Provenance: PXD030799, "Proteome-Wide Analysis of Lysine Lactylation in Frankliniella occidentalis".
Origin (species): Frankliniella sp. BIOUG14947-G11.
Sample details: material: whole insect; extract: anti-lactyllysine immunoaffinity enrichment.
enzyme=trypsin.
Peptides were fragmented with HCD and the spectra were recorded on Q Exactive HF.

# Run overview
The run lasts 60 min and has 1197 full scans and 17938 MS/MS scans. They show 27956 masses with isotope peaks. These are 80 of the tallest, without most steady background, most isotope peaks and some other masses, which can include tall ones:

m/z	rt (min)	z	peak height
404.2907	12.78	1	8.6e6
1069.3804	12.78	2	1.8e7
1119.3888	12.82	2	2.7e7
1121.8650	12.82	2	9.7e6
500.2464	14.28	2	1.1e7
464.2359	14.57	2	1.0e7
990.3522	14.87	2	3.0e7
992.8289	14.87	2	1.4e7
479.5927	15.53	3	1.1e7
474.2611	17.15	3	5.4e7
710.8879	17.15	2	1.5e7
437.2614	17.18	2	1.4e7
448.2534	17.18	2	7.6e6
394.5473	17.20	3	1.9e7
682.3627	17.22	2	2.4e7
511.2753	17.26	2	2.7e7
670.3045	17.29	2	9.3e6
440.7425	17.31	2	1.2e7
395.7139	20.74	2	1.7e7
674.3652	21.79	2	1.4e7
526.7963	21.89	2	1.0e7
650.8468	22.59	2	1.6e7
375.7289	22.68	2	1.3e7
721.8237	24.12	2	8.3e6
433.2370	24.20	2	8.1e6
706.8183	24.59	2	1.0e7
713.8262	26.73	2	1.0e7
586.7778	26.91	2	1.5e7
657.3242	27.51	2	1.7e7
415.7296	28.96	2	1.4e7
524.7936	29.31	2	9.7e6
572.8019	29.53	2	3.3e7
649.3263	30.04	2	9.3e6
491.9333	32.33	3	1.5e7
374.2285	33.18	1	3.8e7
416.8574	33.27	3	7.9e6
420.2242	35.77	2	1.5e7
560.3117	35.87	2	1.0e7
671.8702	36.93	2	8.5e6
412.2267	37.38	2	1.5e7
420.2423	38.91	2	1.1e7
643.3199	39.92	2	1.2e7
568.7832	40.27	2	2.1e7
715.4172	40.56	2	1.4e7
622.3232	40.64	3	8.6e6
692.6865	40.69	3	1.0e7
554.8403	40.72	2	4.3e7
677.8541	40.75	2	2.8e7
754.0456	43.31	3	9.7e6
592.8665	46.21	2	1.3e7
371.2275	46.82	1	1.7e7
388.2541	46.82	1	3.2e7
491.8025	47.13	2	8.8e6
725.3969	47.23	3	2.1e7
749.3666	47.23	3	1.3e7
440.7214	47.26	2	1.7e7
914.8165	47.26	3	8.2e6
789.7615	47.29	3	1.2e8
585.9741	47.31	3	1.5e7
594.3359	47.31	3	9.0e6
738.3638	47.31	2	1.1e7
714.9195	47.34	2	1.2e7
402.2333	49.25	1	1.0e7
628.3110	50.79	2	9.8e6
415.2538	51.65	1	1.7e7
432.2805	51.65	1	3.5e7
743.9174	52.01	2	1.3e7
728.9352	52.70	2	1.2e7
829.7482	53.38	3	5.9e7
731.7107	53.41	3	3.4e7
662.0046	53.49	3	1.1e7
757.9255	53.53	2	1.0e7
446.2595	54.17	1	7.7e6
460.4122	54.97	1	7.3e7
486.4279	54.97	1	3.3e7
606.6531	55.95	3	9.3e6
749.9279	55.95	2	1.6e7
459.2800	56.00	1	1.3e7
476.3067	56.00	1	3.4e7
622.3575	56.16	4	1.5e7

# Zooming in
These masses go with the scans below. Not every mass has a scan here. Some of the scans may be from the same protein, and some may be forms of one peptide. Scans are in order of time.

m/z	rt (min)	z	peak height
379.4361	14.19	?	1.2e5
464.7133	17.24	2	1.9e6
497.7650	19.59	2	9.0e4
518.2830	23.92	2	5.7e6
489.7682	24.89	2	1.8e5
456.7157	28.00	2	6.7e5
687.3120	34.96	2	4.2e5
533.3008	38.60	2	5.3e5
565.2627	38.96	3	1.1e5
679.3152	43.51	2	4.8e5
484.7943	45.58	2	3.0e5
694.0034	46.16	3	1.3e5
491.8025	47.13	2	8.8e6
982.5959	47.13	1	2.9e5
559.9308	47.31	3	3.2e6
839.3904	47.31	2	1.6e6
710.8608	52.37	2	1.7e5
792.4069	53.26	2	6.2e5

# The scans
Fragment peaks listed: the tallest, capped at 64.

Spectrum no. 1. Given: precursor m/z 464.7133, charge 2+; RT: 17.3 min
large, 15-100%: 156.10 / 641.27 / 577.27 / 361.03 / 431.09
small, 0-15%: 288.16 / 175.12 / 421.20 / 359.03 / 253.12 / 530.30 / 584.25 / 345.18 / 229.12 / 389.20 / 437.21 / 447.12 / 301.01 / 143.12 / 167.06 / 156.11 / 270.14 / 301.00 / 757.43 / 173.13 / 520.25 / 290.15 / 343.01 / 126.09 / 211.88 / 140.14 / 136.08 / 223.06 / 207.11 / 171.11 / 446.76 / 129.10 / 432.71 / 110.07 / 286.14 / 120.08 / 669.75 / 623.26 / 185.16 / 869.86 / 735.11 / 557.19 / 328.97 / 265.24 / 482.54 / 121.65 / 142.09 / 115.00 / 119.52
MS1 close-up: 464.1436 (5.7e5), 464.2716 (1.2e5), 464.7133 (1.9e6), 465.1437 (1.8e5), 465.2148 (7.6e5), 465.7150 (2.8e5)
Interpretation: SK[Lactyl]GM[Oxidation]FDR (probable)
What each peak is:
m/z 641.27: y5+
m/z 577.27: y5-CH4SO+
m/z 288.16: b2+
m/z 175.12: y1+
m/z 421.20: y6++
m/z 584.25: y4+
m/z 345.18: b3+
m/z 389.20: y6-CH4SO++
m/z 437.21: y3+
m/z 270.14: b2-H2O+
m/z 520.25: y4-CH4SO+
m/z 290.15: y2+
m/z 432.71: p-CH4SO++
m/z 120.08: Imm-F
m/z 623.26: y5-H2O+

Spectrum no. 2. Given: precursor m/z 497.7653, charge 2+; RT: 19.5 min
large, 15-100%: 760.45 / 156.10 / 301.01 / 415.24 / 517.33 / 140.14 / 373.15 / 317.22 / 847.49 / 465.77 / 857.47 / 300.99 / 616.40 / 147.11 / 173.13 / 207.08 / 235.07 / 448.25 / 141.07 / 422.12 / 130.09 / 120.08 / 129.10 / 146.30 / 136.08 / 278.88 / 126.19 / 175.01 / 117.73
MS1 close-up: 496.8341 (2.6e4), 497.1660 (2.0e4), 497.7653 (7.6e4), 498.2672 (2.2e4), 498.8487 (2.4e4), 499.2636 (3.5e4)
Interpretation: M[Oxidation]SGSVK[Lactyl]GLK (probable)
What each peak is:
m/z 760.45: y7+
m/z 415.24: y8-H2O++
m/z 517.33: y4+
m/z 317.22: y3+
m/z 847.49: y8+
m/z 465.77: p-CH4SO++
m/z 616.40: y5+
m/z 147.11: y1+
m/z 207.08: a2+
m/z 235.07: b2+
m/z 130.09: y1-NH3+
m/z 129.10: y1-H2O+

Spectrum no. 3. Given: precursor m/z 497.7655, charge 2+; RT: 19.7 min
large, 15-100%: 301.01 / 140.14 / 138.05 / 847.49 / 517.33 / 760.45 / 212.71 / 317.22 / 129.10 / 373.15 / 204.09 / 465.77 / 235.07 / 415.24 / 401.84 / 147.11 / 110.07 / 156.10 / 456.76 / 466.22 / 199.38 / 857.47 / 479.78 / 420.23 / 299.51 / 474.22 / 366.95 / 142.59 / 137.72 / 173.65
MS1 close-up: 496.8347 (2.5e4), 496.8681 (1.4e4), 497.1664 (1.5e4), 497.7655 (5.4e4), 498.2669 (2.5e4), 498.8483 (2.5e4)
Same precursor as scan 2 and at about the same time. The peaks in common include scan 2's b2+, y1+, y3+, y4+, y7+ and y8+.
Interpretation: M[Oxidation]SGSVK[Lactyl]GLK (probable)
What each peak is:
m/z 847.49: y8+
m/z 517.33: y4+
m/z 760.45: y7+
m/z 317.22: y3+
m/z 129.10: y1-H2O+
m/z 465.77: p-CH4SO++
m/z 235.07: b2+
m/z 415.24: y8-H2O++
m/z 147.11: y1+

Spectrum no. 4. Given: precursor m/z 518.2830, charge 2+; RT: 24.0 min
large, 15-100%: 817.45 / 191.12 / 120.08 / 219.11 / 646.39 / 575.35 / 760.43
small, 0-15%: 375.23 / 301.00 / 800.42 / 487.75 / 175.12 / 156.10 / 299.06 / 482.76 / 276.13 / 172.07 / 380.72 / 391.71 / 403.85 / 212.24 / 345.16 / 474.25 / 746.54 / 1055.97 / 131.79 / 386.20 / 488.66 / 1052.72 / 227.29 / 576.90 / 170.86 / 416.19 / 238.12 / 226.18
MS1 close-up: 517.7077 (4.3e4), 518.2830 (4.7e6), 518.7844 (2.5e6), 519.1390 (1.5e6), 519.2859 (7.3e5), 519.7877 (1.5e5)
Interpretation: AFGNAK[Lactyl]TVR (probable)
What each peak is:
m/z 817.45: y7+
m/z 191.12: a2+
m/z 120.08: Imm-F
m/z 219.11: b2+
m/z 646.39: y5+
m/z 575.35: y4+
m/z 760.43: y6+
m/z 375.23: y3+
m/z 800.42: y7-NH3+
m/z 175.12: y1+
m/z 482.76: y8++
m/z 276.13: b3+
m/z 172.07: int GN
m/z 380.72: y6++
m/z 474.25: y8-NH3++
m/z 386.20: int NAK[Lactyl]

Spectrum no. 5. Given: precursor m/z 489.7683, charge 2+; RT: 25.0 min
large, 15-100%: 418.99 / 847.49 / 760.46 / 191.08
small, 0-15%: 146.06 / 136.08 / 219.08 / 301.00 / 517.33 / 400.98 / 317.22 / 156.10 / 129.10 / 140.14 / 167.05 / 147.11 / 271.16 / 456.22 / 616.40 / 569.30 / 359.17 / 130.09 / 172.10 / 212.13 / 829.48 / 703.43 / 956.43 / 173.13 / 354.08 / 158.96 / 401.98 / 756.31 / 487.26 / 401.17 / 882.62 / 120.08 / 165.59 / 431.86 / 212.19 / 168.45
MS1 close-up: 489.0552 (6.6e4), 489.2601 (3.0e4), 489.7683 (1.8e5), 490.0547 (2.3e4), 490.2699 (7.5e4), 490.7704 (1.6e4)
Compared with scan 2, this peptide measures about 15.99 Da lighter. The peaks in common include scan 2's y1+, y3+, y4+, y5+, y7+ and y8+. Shifted by that mass: scan 2's b2+ to 219.08.
Interpretation: MSGSVK[Lactyl]GLK (probable)
What each peak is:
m/z 847.49: y8+
m/z 760.46: y7+
m/z 191.08: a2+
m/z 219.08: b2+
m/z 517.33: y4+
m/z 317.22: y3+
m/z 129.10: y1-H2O+
m/z 147.11: y1+
m/z 616.40: y5+
m/z 130.09: y1-NH3+
m/z 829.48: y8-H2O+
m/z 703.43: y6+

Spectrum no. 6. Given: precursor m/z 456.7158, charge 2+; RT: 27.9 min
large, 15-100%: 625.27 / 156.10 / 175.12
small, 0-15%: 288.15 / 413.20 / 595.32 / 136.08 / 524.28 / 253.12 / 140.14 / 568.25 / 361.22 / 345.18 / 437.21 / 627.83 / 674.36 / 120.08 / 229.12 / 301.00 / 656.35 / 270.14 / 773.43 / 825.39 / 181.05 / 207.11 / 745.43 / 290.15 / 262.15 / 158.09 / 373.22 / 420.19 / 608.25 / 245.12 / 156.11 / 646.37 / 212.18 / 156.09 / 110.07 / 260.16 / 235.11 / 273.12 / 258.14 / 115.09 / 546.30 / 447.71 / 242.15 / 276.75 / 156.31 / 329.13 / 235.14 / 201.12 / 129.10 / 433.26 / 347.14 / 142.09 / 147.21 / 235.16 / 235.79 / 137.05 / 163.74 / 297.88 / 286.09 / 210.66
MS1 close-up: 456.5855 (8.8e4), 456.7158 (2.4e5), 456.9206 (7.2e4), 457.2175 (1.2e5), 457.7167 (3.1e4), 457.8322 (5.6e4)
Against scan 1, the neutral mass is about 16.00 Da lighter. The peaks in common include that scan's b2+, b3+, y1+, y2+ and y3+. Shifted by that mass, divided by the ion's charge: that scan's y4+ to 568.25, y5+ to 625.27, y6++ to 413.20.
Interpretation: SK[Lactyl]GMFDR (probable)
What each peak is:
m/z 625.27: y5+
m/z 175.12: y1+
m/z 288.15: b2+
m/z 413.20: y6++
m/z 568.25: y4+
m/z 345.18: b3+
m/z 437.21: y3+
m/z 120.08: Imm-F
m/z 270.14: b2-H2O+
m/z 825.39: y6+
m/z 290.15: y2+
m/z 158.09: y1-NH3+
m/z 420.19: y3-NH3+
m/z 608.25: y5-NH3+
m/z 260.16: a2+
m/z 273.12: y2-NH3+
m/z 258.14: int K[Lactyl]G
m/z 447.71: p-H2O++

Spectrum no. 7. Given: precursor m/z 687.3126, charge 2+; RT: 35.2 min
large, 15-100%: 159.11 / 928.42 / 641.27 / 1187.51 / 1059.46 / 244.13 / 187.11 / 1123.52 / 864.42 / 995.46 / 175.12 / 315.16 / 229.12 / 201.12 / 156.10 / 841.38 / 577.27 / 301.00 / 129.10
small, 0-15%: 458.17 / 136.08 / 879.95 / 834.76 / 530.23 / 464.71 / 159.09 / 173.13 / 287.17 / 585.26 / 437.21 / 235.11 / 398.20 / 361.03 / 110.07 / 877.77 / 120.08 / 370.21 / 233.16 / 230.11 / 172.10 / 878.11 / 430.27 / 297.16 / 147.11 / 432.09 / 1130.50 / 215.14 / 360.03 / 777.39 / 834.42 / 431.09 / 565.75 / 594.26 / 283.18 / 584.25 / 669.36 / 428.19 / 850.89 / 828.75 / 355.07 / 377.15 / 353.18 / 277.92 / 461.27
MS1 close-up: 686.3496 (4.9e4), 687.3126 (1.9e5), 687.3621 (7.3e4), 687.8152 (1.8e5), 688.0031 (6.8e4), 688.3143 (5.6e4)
Relative to scan 1, this peptide measures about 445.20 Da heavier. The peaks in common include that scan's y1+, y3+, y4+ and y5+.
Interpretation: SVGAMSK[Lactyl]GM[Oxidation]FDR (probable)
What each peak is:
m/z 159.11: a2+
m/z 928.42: y7+
m/z 641.27: y5+
m/z 1187.51: y10+
m/z 1059.46: y8+
m/z 244.13: b3+
m/z 187.11: b2+
m/z 1123.52: y10-CH4SO+
m/z 864.42: y7-CH4SO+
m/z 995.46: y8-CH4SO+
m/z 175.12: y1+
m/z 315.16: b4+
m/z 841.38: y6+
m/z 577.27: y5-CH4SO+
m/z 530.23: y8++
m/z 464.71: y7++
m/z 287.17: a4+
m/z 585.26: y10-H2O++
m/z 437.21: y3+
m/z 120.08: Imm-F
m/z 297.16: b4-H2O+
m/z 1130.50: y9+
m/z 777.39: y6-CH4SO+
m/z 565.75: y9++
m/z 594.26: y10++
m/z 584.25: y4+
m/z 428.19: b5-H2O+

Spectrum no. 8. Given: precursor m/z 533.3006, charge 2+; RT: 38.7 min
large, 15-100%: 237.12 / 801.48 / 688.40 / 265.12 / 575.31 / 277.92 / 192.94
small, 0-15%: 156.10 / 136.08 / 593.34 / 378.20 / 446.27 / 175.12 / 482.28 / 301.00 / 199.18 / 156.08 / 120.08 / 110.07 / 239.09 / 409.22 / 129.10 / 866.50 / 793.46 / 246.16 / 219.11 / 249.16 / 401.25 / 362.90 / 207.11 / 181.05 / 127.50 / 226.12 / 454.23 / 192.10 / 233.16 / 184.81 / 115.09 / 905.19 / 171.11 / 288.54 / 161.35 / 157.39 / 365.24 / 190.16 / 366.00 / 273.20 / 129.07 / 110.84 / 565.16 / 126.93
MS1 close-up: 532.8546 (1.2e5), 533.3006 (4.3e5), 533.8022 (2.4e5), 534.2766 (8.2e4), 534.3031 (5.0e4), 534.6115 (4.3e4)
Interpretation: TYLLEK[Lactyl]AR (probable)
What each peak is:
m/z 237.12: a2+
m/z 801.48: y6+
m/z 688.40: y5+
m/z 265.12: b2+
m/z 575.31: y4+
m/z 136.08: Imm-Y
m/z 378.20: b3+
m/z 446.27: y3+
m/z 175.12: y1+
m/z 246.16: y2+
m/z 401.25: y6++

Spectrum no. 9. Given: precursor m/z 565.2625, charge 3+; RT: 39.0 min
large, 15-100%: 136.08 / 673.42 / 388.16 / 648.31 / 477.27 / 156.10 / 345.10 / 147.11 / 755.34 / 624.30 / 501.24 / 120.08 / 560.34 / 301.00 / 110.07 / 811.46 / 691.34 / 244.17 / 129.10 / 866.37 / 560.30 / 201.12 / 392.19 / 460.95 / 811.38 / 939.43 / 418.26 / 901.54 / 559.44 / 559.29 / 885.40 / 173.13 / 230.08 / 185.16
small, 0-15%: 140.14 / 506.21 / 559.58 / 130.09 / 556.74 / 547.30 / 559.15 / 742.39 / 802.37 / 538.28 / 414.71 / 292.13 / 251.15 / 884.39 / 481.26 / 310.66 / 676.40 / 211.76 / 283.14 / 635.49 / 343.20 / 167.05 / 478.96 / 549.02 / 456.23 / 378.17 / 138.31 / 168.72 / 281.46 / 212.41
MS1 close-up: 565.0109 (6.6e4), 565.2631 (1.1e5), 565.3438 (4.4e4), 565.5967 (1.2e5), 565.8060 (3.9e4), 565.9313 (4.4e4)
Interpretation: SYHIFYQMM[Oxidation]SGSVK (secure)
What each peak is:
m/z 136.08: Imm-Y
m/z 388.16: b3+
m/z 648.31: b5+
m/z 477.27: y5+
m/z 147.11: y1+
m/z 755.34: y7+
m/z 624.30: y6+
m/z 501.24: b4+
m/z 120.08: Imm-F
m/z 110.07: Imm-H
m/z 691.34: y7-CH4SO+
m/z 129.10: y1-H2O+
m/z 866.37: y8-NH3+
m/z 560.30: y6-CH4SO+
m/z 811.38: b6+
m/z 939.43: b7+
m/z 130.09: y1-NH3+
m/z 292.13: int YQ
m/z 251.15: int HI
m/z 378.17: y7++

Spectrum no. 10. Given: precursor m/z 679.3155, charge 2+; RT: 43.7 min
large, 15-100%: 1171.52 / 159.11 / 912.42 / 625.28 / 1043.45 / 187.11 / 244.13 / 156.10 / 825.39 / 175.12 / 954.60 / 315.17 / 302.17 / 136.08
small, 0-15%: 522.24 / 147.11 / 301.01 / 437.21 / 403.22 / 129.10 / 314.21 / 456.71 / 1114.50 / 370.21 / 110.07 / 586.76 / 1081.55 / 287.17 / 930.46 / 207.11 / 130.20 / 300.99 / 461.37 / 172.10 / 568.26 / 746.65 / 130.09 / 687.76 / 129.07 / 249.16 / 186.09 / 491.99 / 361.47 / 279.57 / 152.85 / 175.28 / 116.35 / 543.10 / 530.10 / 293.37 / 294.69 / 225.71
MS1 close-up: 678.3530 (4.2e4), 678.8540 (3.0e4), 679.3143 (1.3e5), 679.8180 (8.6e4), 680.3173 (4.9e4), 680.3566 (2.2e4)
Relative to scan 7, this peptide measures about 15.99 Da lighter. The peaks in common include that scan's b2+, b3+, b4+, y1+ and y3+. Moved by the same mass, divided by the ion's charge: that scan's y4+ to 568.26, y5+ to 625.28, y6+ to 825.39, y7+ to 912.42, y7++ to 456.71.
Interpretation: SVGAMSK[Lactyl]GMFDR (probable)
What each peak is:
m/z 1171.52: y10+
m/z 159.11: a2+
m/z 912.42: y7+
m/z 625.28: y5+
m/z 187.11: b2+
m/z 244.13: b3+
m/z 825.39: y6+
m/z 175.12: y1+
m/z 315.17: b4+
m/z 522.24: y8++
m/z 437.21: y3+
m/z 456.71: y7++
m/z 1114.50: y9+
m/z 287.17: a4+
m/z 568.26: y4+
m/z 129.07: int GA

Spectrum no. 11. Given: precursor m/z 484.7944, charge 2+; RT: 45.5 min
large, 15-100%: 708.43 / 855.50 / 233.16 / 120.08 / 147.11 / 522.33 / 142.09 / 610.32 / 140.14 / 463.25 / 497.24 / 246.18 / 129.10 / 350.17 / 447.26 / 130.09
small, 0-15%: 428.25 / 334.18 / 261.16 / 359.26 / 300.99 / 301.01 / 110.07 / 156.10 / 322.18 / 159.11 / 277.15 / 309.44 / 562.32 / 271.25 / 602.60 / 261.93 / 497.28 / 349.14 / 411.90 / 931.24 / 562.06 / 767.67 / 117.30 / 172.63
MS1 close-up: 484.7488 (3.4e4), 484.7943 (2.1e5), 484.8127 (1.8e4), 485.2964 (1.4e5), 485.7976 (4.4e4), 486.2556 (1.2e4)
Interpretation: LFK[Carboxymethyl]YLVK (favoured)
What each peak is:
m/z 708.43: y5+
m/z 855.50: y6+
m/z 233.16: a2+
m/z 120.08: Imm-F
m/z 147.11: y1+
m/z 522.33: y4+
m/z 610.32: b4+
m/z 463.25: int K[Carboxymethyl]YL
m/z 497.24: int FK[Carboxymethyl]Y
m/z 246.18: y2+
m/z 129.10: y1-H2O+
m/z 350.17: int K[Carboxymethyl]Y
m/z 447.26: b3+
m/z 130.09: y1-NH3+
m/z 428.25: y6++
m/z 334.18: int FK[Carboxymethyl]
m/z 261.16: b2+
m/z 359.26: y3+
m/z 322.18: int K[Carboxymethyl]Y-CO
m/z 277.15: int YL
m/z 562.32: int K[Carboxymethyl]YLV

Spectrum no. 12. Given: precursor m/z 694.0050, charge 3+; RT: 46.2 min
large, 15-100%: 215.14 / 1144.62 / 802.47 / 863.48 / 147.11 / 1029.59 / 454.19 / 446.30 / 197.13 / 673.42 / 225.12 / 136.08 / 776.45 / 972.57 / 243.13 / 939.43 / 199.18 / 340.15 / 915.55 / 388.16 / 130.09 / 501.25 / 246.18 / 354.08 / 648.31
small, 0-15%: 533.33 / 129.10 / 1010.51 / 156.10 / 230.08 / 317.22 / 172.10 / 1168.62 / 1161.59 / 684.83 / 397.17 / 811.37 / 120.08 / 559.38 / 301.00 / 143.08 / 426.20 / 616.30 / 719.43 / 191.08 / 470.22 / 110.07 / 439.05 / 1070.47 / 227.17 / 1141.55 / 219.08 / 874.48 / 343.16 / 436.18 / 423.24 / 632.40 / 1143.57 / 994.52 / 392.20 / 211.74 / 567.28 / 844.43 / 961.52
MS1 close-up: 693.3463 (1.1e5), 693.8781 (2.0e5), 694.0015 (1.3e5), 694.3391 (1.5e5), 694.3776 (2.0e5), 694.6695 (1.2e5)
Interpretation: SYHIFYQMM[Oxidation]SGSVK[hydroxyisobutyryl]GLK with an M+2 precursor (outside chance)
What each peak is:
m/z 147.11: y1+
m/z 136.08: Imm-Y
m/z 939.43: b7+
m/z 388.16: b3+
m/z 130.09: y1-NH3+
m/z 501.25: b4+
m/z 648.31: b5+
m/z 129.10: y1-H2O+
m/z 317.22: y3+
m/z 811.37: b6+
m/z 120.08: Imm-F
m/z 470.22: b7++
m/z 110.07: Imm-H
m/z 1070.47: b8+

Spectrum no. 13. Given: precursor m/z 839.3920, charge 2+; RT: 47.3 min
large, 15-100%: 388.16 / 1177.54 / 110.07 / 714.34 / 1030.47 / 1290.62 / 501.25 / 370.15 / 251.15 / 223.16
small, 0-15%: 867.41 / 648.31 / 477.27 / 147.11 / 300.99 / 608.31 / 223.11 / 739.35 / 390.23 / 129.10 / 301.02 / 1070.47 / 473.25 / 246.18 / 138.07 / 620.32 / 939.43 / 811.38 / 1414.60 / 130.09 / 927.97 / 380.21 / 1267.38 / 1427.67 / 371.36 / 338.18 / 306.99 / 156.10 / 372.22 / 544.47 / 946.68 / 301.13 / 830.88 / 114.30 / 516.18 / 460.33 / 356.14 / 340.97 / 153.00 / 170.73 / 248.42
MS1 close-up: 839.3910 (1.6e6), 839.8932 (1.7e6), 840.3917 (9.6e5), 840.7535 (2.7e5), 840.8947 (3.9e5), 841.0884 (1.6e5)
Against scan 9, the neutral mass is about 16.00 Da lighter. The peaks in common include that scan's b3+, b4+, b5+, b6+, b7+, y1+ and y5+. Shifted by that mass: scan 9's y6+ to 608.31, y7+ to 739.35.
Interpretation: SYHIFYQMMSGSVK (secure)
What each peak is:
m/z 388.16: b3+
m/z 1177.54: y10+
m/z 110.07: Imm-H
m/z 714.34: y12++
m/z 1030.47: y9+
m/z 1290.62: y11+
m/z 501.25: b4+
m/z 370.15: b3-H2O+
m/z 251.15: int HI
m/z 223.16: int HI-CO
m/z 867.41: y8+
m/z 648.31: b5+
m/z 477.27: y5+
m/z 147.11: y1+
m/z 608.31: y6+
m/z 223.11: a2+
m/z 739.35: y7+
m/z 390.23: y4+
m/z 129.10: y1-H2O+
m/z 1070.47: b8+
m/z 473.25: a4+
m/z 246.18: y2+
m/z 620.32: a5+
m/z 939.43: b7+
m/z 811.38: b6+
m/z 1414.60: b12-H2O+
m/z 130.09: y1-NH3+
m/z 1427.67: y12+
m/z 372.22: y4-H2O+
m/z 301.13: int YH
m/z 830.88: p-NH3++

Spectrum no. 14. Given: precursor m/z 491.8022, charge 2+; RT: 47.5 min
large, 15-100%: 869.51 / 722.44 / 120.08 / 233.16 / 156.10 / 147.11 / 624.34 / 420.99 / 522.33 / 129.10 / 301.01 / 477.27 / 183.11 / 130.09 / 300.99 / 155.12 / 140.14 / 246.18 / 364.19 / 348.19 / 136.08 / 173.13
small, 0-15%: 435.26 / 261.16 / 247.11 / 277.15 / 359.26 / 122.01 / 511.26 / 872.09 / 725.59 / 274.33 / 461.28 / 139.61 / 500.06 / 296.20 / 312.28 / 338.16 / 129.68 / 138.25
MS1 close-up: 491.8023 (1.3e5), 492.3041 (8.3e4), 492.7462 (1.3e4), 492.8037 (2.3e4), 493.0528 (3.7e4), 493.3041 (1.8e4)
Interpretation: LFK[Lactyl]YLVK (probable)
What each peak is:
m/z 869.51: y6+
m/z 722.44: y5+
m/z 120.08: Imm-F
m/z 233.16: a2+
m/z 147.11: y1+
m/z 624.34: b4+
m/z 522.33: y4+
m/z 129.10: y1-H2O+
m/z 477.27: int K[Lactyl]YL
m/z 130.09: y1-NH3+
m/z 246.18: y2+
m/z 364.19: int K[Lactyl]Y
m/z 348.19: int FK[Lactyl]
m/z 136.08: Imm-Y
m/z 435.26: y6++
m/z 261.16: b2+
m/z 277.15: int YL
m/z 359.26: y3+
m/z 511.26: int FK[Lactyl]Y
m/z 461.28: b3+

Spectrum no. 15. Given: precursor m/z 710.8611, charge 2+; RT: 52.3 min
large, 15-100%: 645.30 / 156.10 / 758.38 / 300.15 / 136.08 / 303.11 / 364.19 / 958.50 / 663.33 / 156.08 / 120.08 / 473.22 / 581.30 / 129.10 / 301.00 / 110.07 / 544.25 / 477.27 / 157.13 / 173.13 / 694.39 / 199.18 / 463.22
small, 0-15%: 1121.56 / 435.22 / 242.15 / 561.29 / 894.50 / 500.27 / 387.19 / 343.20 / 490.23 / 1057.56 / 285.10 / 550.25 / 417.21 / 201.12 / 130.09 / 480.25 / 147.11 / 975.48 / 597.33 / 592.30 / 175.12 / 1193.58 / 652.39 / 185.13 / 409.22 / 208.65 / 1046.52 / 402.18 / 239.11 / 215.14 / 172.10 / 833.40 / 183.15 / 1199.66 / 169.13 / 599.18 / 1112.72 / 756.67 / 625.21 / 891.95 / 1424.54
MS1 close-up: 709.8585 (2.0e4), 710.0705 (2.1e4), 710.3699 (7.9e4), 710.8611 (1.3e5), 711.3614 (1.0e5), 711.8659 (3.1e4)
Interpretation: ADIYK[Lactyl]ITAAVM[Oxidation]H (probable)
What each peak is:
m/z 645.30: y6+
m/z 758.38: y7+
m/z 300.15: b3+
m/z 136.08: Imm-Y
m/z 303.11: y2+
m/z 364.19: int YK[Lactyl]
m/z 958.50: y8+
m/z 663.33: b5+
m/z 156.08: y1+
m/z 473.22: y4+
m/z 581.30: y6-CH4SO+
m/z 110.07: Imm-H
m/z 544.25: y5+
m/z 477.27: int IYK[Lactyl]
m/z 694.39: y7-CH4SO+
m/z 463.22: b4+
m/z 1121.56: y9+
m/z 435.22: a4+
m/z 242.15: int AAV
m/z 561.29: y9++
m/z 894.50: y8-CH4SO+
m/z 343.20: int TAAV
m/z 1057.56: y9-CH4SO+
m/z 285.10: y2-H2O+
m/z 592.30: int DIYK[Lactyl]
m/z 409.22: y4-CH4SO+
m/z 402.18: y3+
m/z 239.11: y2-CH4SO+
m/z 215.14: int IT

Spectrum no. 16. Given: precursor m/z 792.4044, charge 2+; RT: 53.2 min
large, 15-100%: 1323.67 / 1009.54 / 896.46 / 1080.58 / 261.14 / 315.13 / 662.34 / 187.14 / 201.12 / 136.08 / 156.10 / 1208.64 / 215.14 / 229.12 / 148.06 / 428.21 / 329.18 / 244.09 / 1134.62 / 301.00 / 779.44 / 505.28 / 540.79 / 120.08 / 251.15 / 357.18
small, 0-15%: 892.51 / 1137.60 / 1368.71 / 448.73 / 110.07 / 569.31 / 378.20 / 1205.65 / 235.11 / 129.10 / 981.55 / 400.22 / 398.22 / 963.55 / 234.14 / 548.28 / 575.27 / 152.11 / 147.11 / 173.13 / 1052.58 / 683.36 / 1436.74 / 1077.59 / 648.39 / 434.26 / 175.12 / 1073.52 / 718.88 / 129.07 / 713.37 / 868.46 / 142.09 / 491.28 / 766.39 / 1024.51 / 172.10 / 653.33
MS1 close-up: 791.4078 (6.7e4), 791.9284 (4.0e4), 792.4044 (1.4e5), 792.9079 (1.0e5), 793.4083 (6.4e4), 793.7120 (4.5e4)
Interpretation: IHFGPSGK[Lactyl]LAGADIE (probable)
What each peak is:
m/z 1323.67: b13+
m/z 1009.54: b9+
m/z 896.46: b8+
m/z 1080.58: b10+
m/z 261.14: y2+
m/z 315.13: int AGAD
m/z 662.34: b13++
m/z 201.12: int DI-CO
m/z 1208.64: b12+
m/z 229.12: int DI
m/z 148.06: y1+
m/z 244.09: int GAD
m/z 505.28: b9++
m/z 540.79: b10++
m/z 120.08: Imm-F
m/z 251.15: b2+
m/z 357.18: int GADI
m/z 1137.60: b11+
m/z 448.73: b8++
m/z 110.07: Imm-H
m/z 569.31: b11++
m/z 981.55: a9+
m/z 398.22: b3+
m/z 575.27: y6+
m/z 1052.58: a10+
m/z 1436.74: b14+
m/z 718.88: b14++
m/z 129.07: int AG
m/z 868.46: a8+
m/z 653.33: b13-H2O++

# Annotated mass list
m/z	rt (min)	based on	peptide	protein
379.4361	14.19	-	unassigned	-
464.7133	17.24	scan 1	SK[Lactyl]GM[Oxidation]FDR	Myosin heavy chain, muscle isoform X3 (A0A9C6X1S5)
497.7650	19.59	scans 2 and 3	M[Oxidation]SGSVK[Lactyl]GLK	Myosin heavy chain, muscle isoform X3 (A0A9C6X1S5)
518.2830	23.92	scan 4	AFGNAK[Lactyl]TVR	Myosin heavy chain, muscle isoform X3 (A0A9C6X1S5)
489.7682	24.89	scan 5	MSGSVK[Lactyl]GLK	Myosin heavy chain, muscle isoform X3 (A0A9C6X1S5)
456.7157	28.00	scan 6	SK[Lactyl]GMFDR	Myosin heavy chain, muscle isoform X3 (A0A9C6X1S5)
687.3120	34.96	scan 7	SVGAMSK[Lactyl]GM[Oxidation]FDR	Myosin heavy chain, muscle isoform X3 (A0A9C6X1S5)
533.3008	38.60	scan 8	TYLLEK[Lactyl]AR	Myosin heavy chain, muscle isoform X3 (A0A9C6X1S5)
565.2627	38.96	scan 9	SYHIFYQMM[Oxidation]SGSVK	Myosin heavy chain, muscle isoform X3 (A0A9C6X1S5)
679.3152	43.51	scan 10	SVGAMSK[Lactyl]GMFDR	Myosin heavy chain, muscle isoform X3 (A0A9C6X1S5)
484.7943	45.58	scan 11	LFK[Carboxymethyl]YLVK (uncertain)	Myosin heavy chain, muscle isoform X3 (A0A9C6X1S5), if the peptide is right
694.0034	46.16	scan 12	SYHIFYQMM[Oxidation]SGSVK[hydroxyisobutyryl]GLK with an M+2 precursor (only a guess)	Myosin heavy chain, muscle isoform X3 (A0A9C6X1S5), if the peptide is right
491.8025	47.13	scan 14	LFK[Lactyl]YLVK	Myosin heavy chain, muscle isoform X3 (A0A9C6X1S5)
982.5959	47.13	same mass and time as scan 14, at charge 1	LFK[Lactyl]YLVK	Myosin heavy chain, muscle isoform X3 (A0A9C6X1S5)
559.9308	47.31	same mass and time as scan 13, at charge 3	SYHIFYQMMSGSVK	Myosin heavy chain, muscle isoform X3 (A0A9C6X1S5)
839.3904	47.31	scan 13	SYHIFYQMMSGSVK	Myosin heavy chain, muscle isoform X3 (A0A9C6X1S5)
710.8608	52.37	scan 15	ADIYK[Lactyl]ITAAVM[Oxidation]H	Myosin heavy chain, muscle isoform X3 (A0A9C6X1S5)
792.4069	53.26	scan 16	IHFGPSGK[Lactyl]LAGADIE	Myosin heavy chain, muscle isoform X3 (A0A9C6X1S5)

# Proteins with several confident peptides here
- Scans 1, 2, 3, 4, 5, 6, 7, 8, 9, 10, 13, 14, 15 and 16: 9 peptides of Myosin heavy chain, muscle isoform X3 (LOC113201709, A0A9C6X1S5, Frankliniella occidentalis). These scans cover residues 231-239, 252-274, 284-300, 349-360 and 425-443 of its 1968 residues. Scans 11 and 12 may belong here too.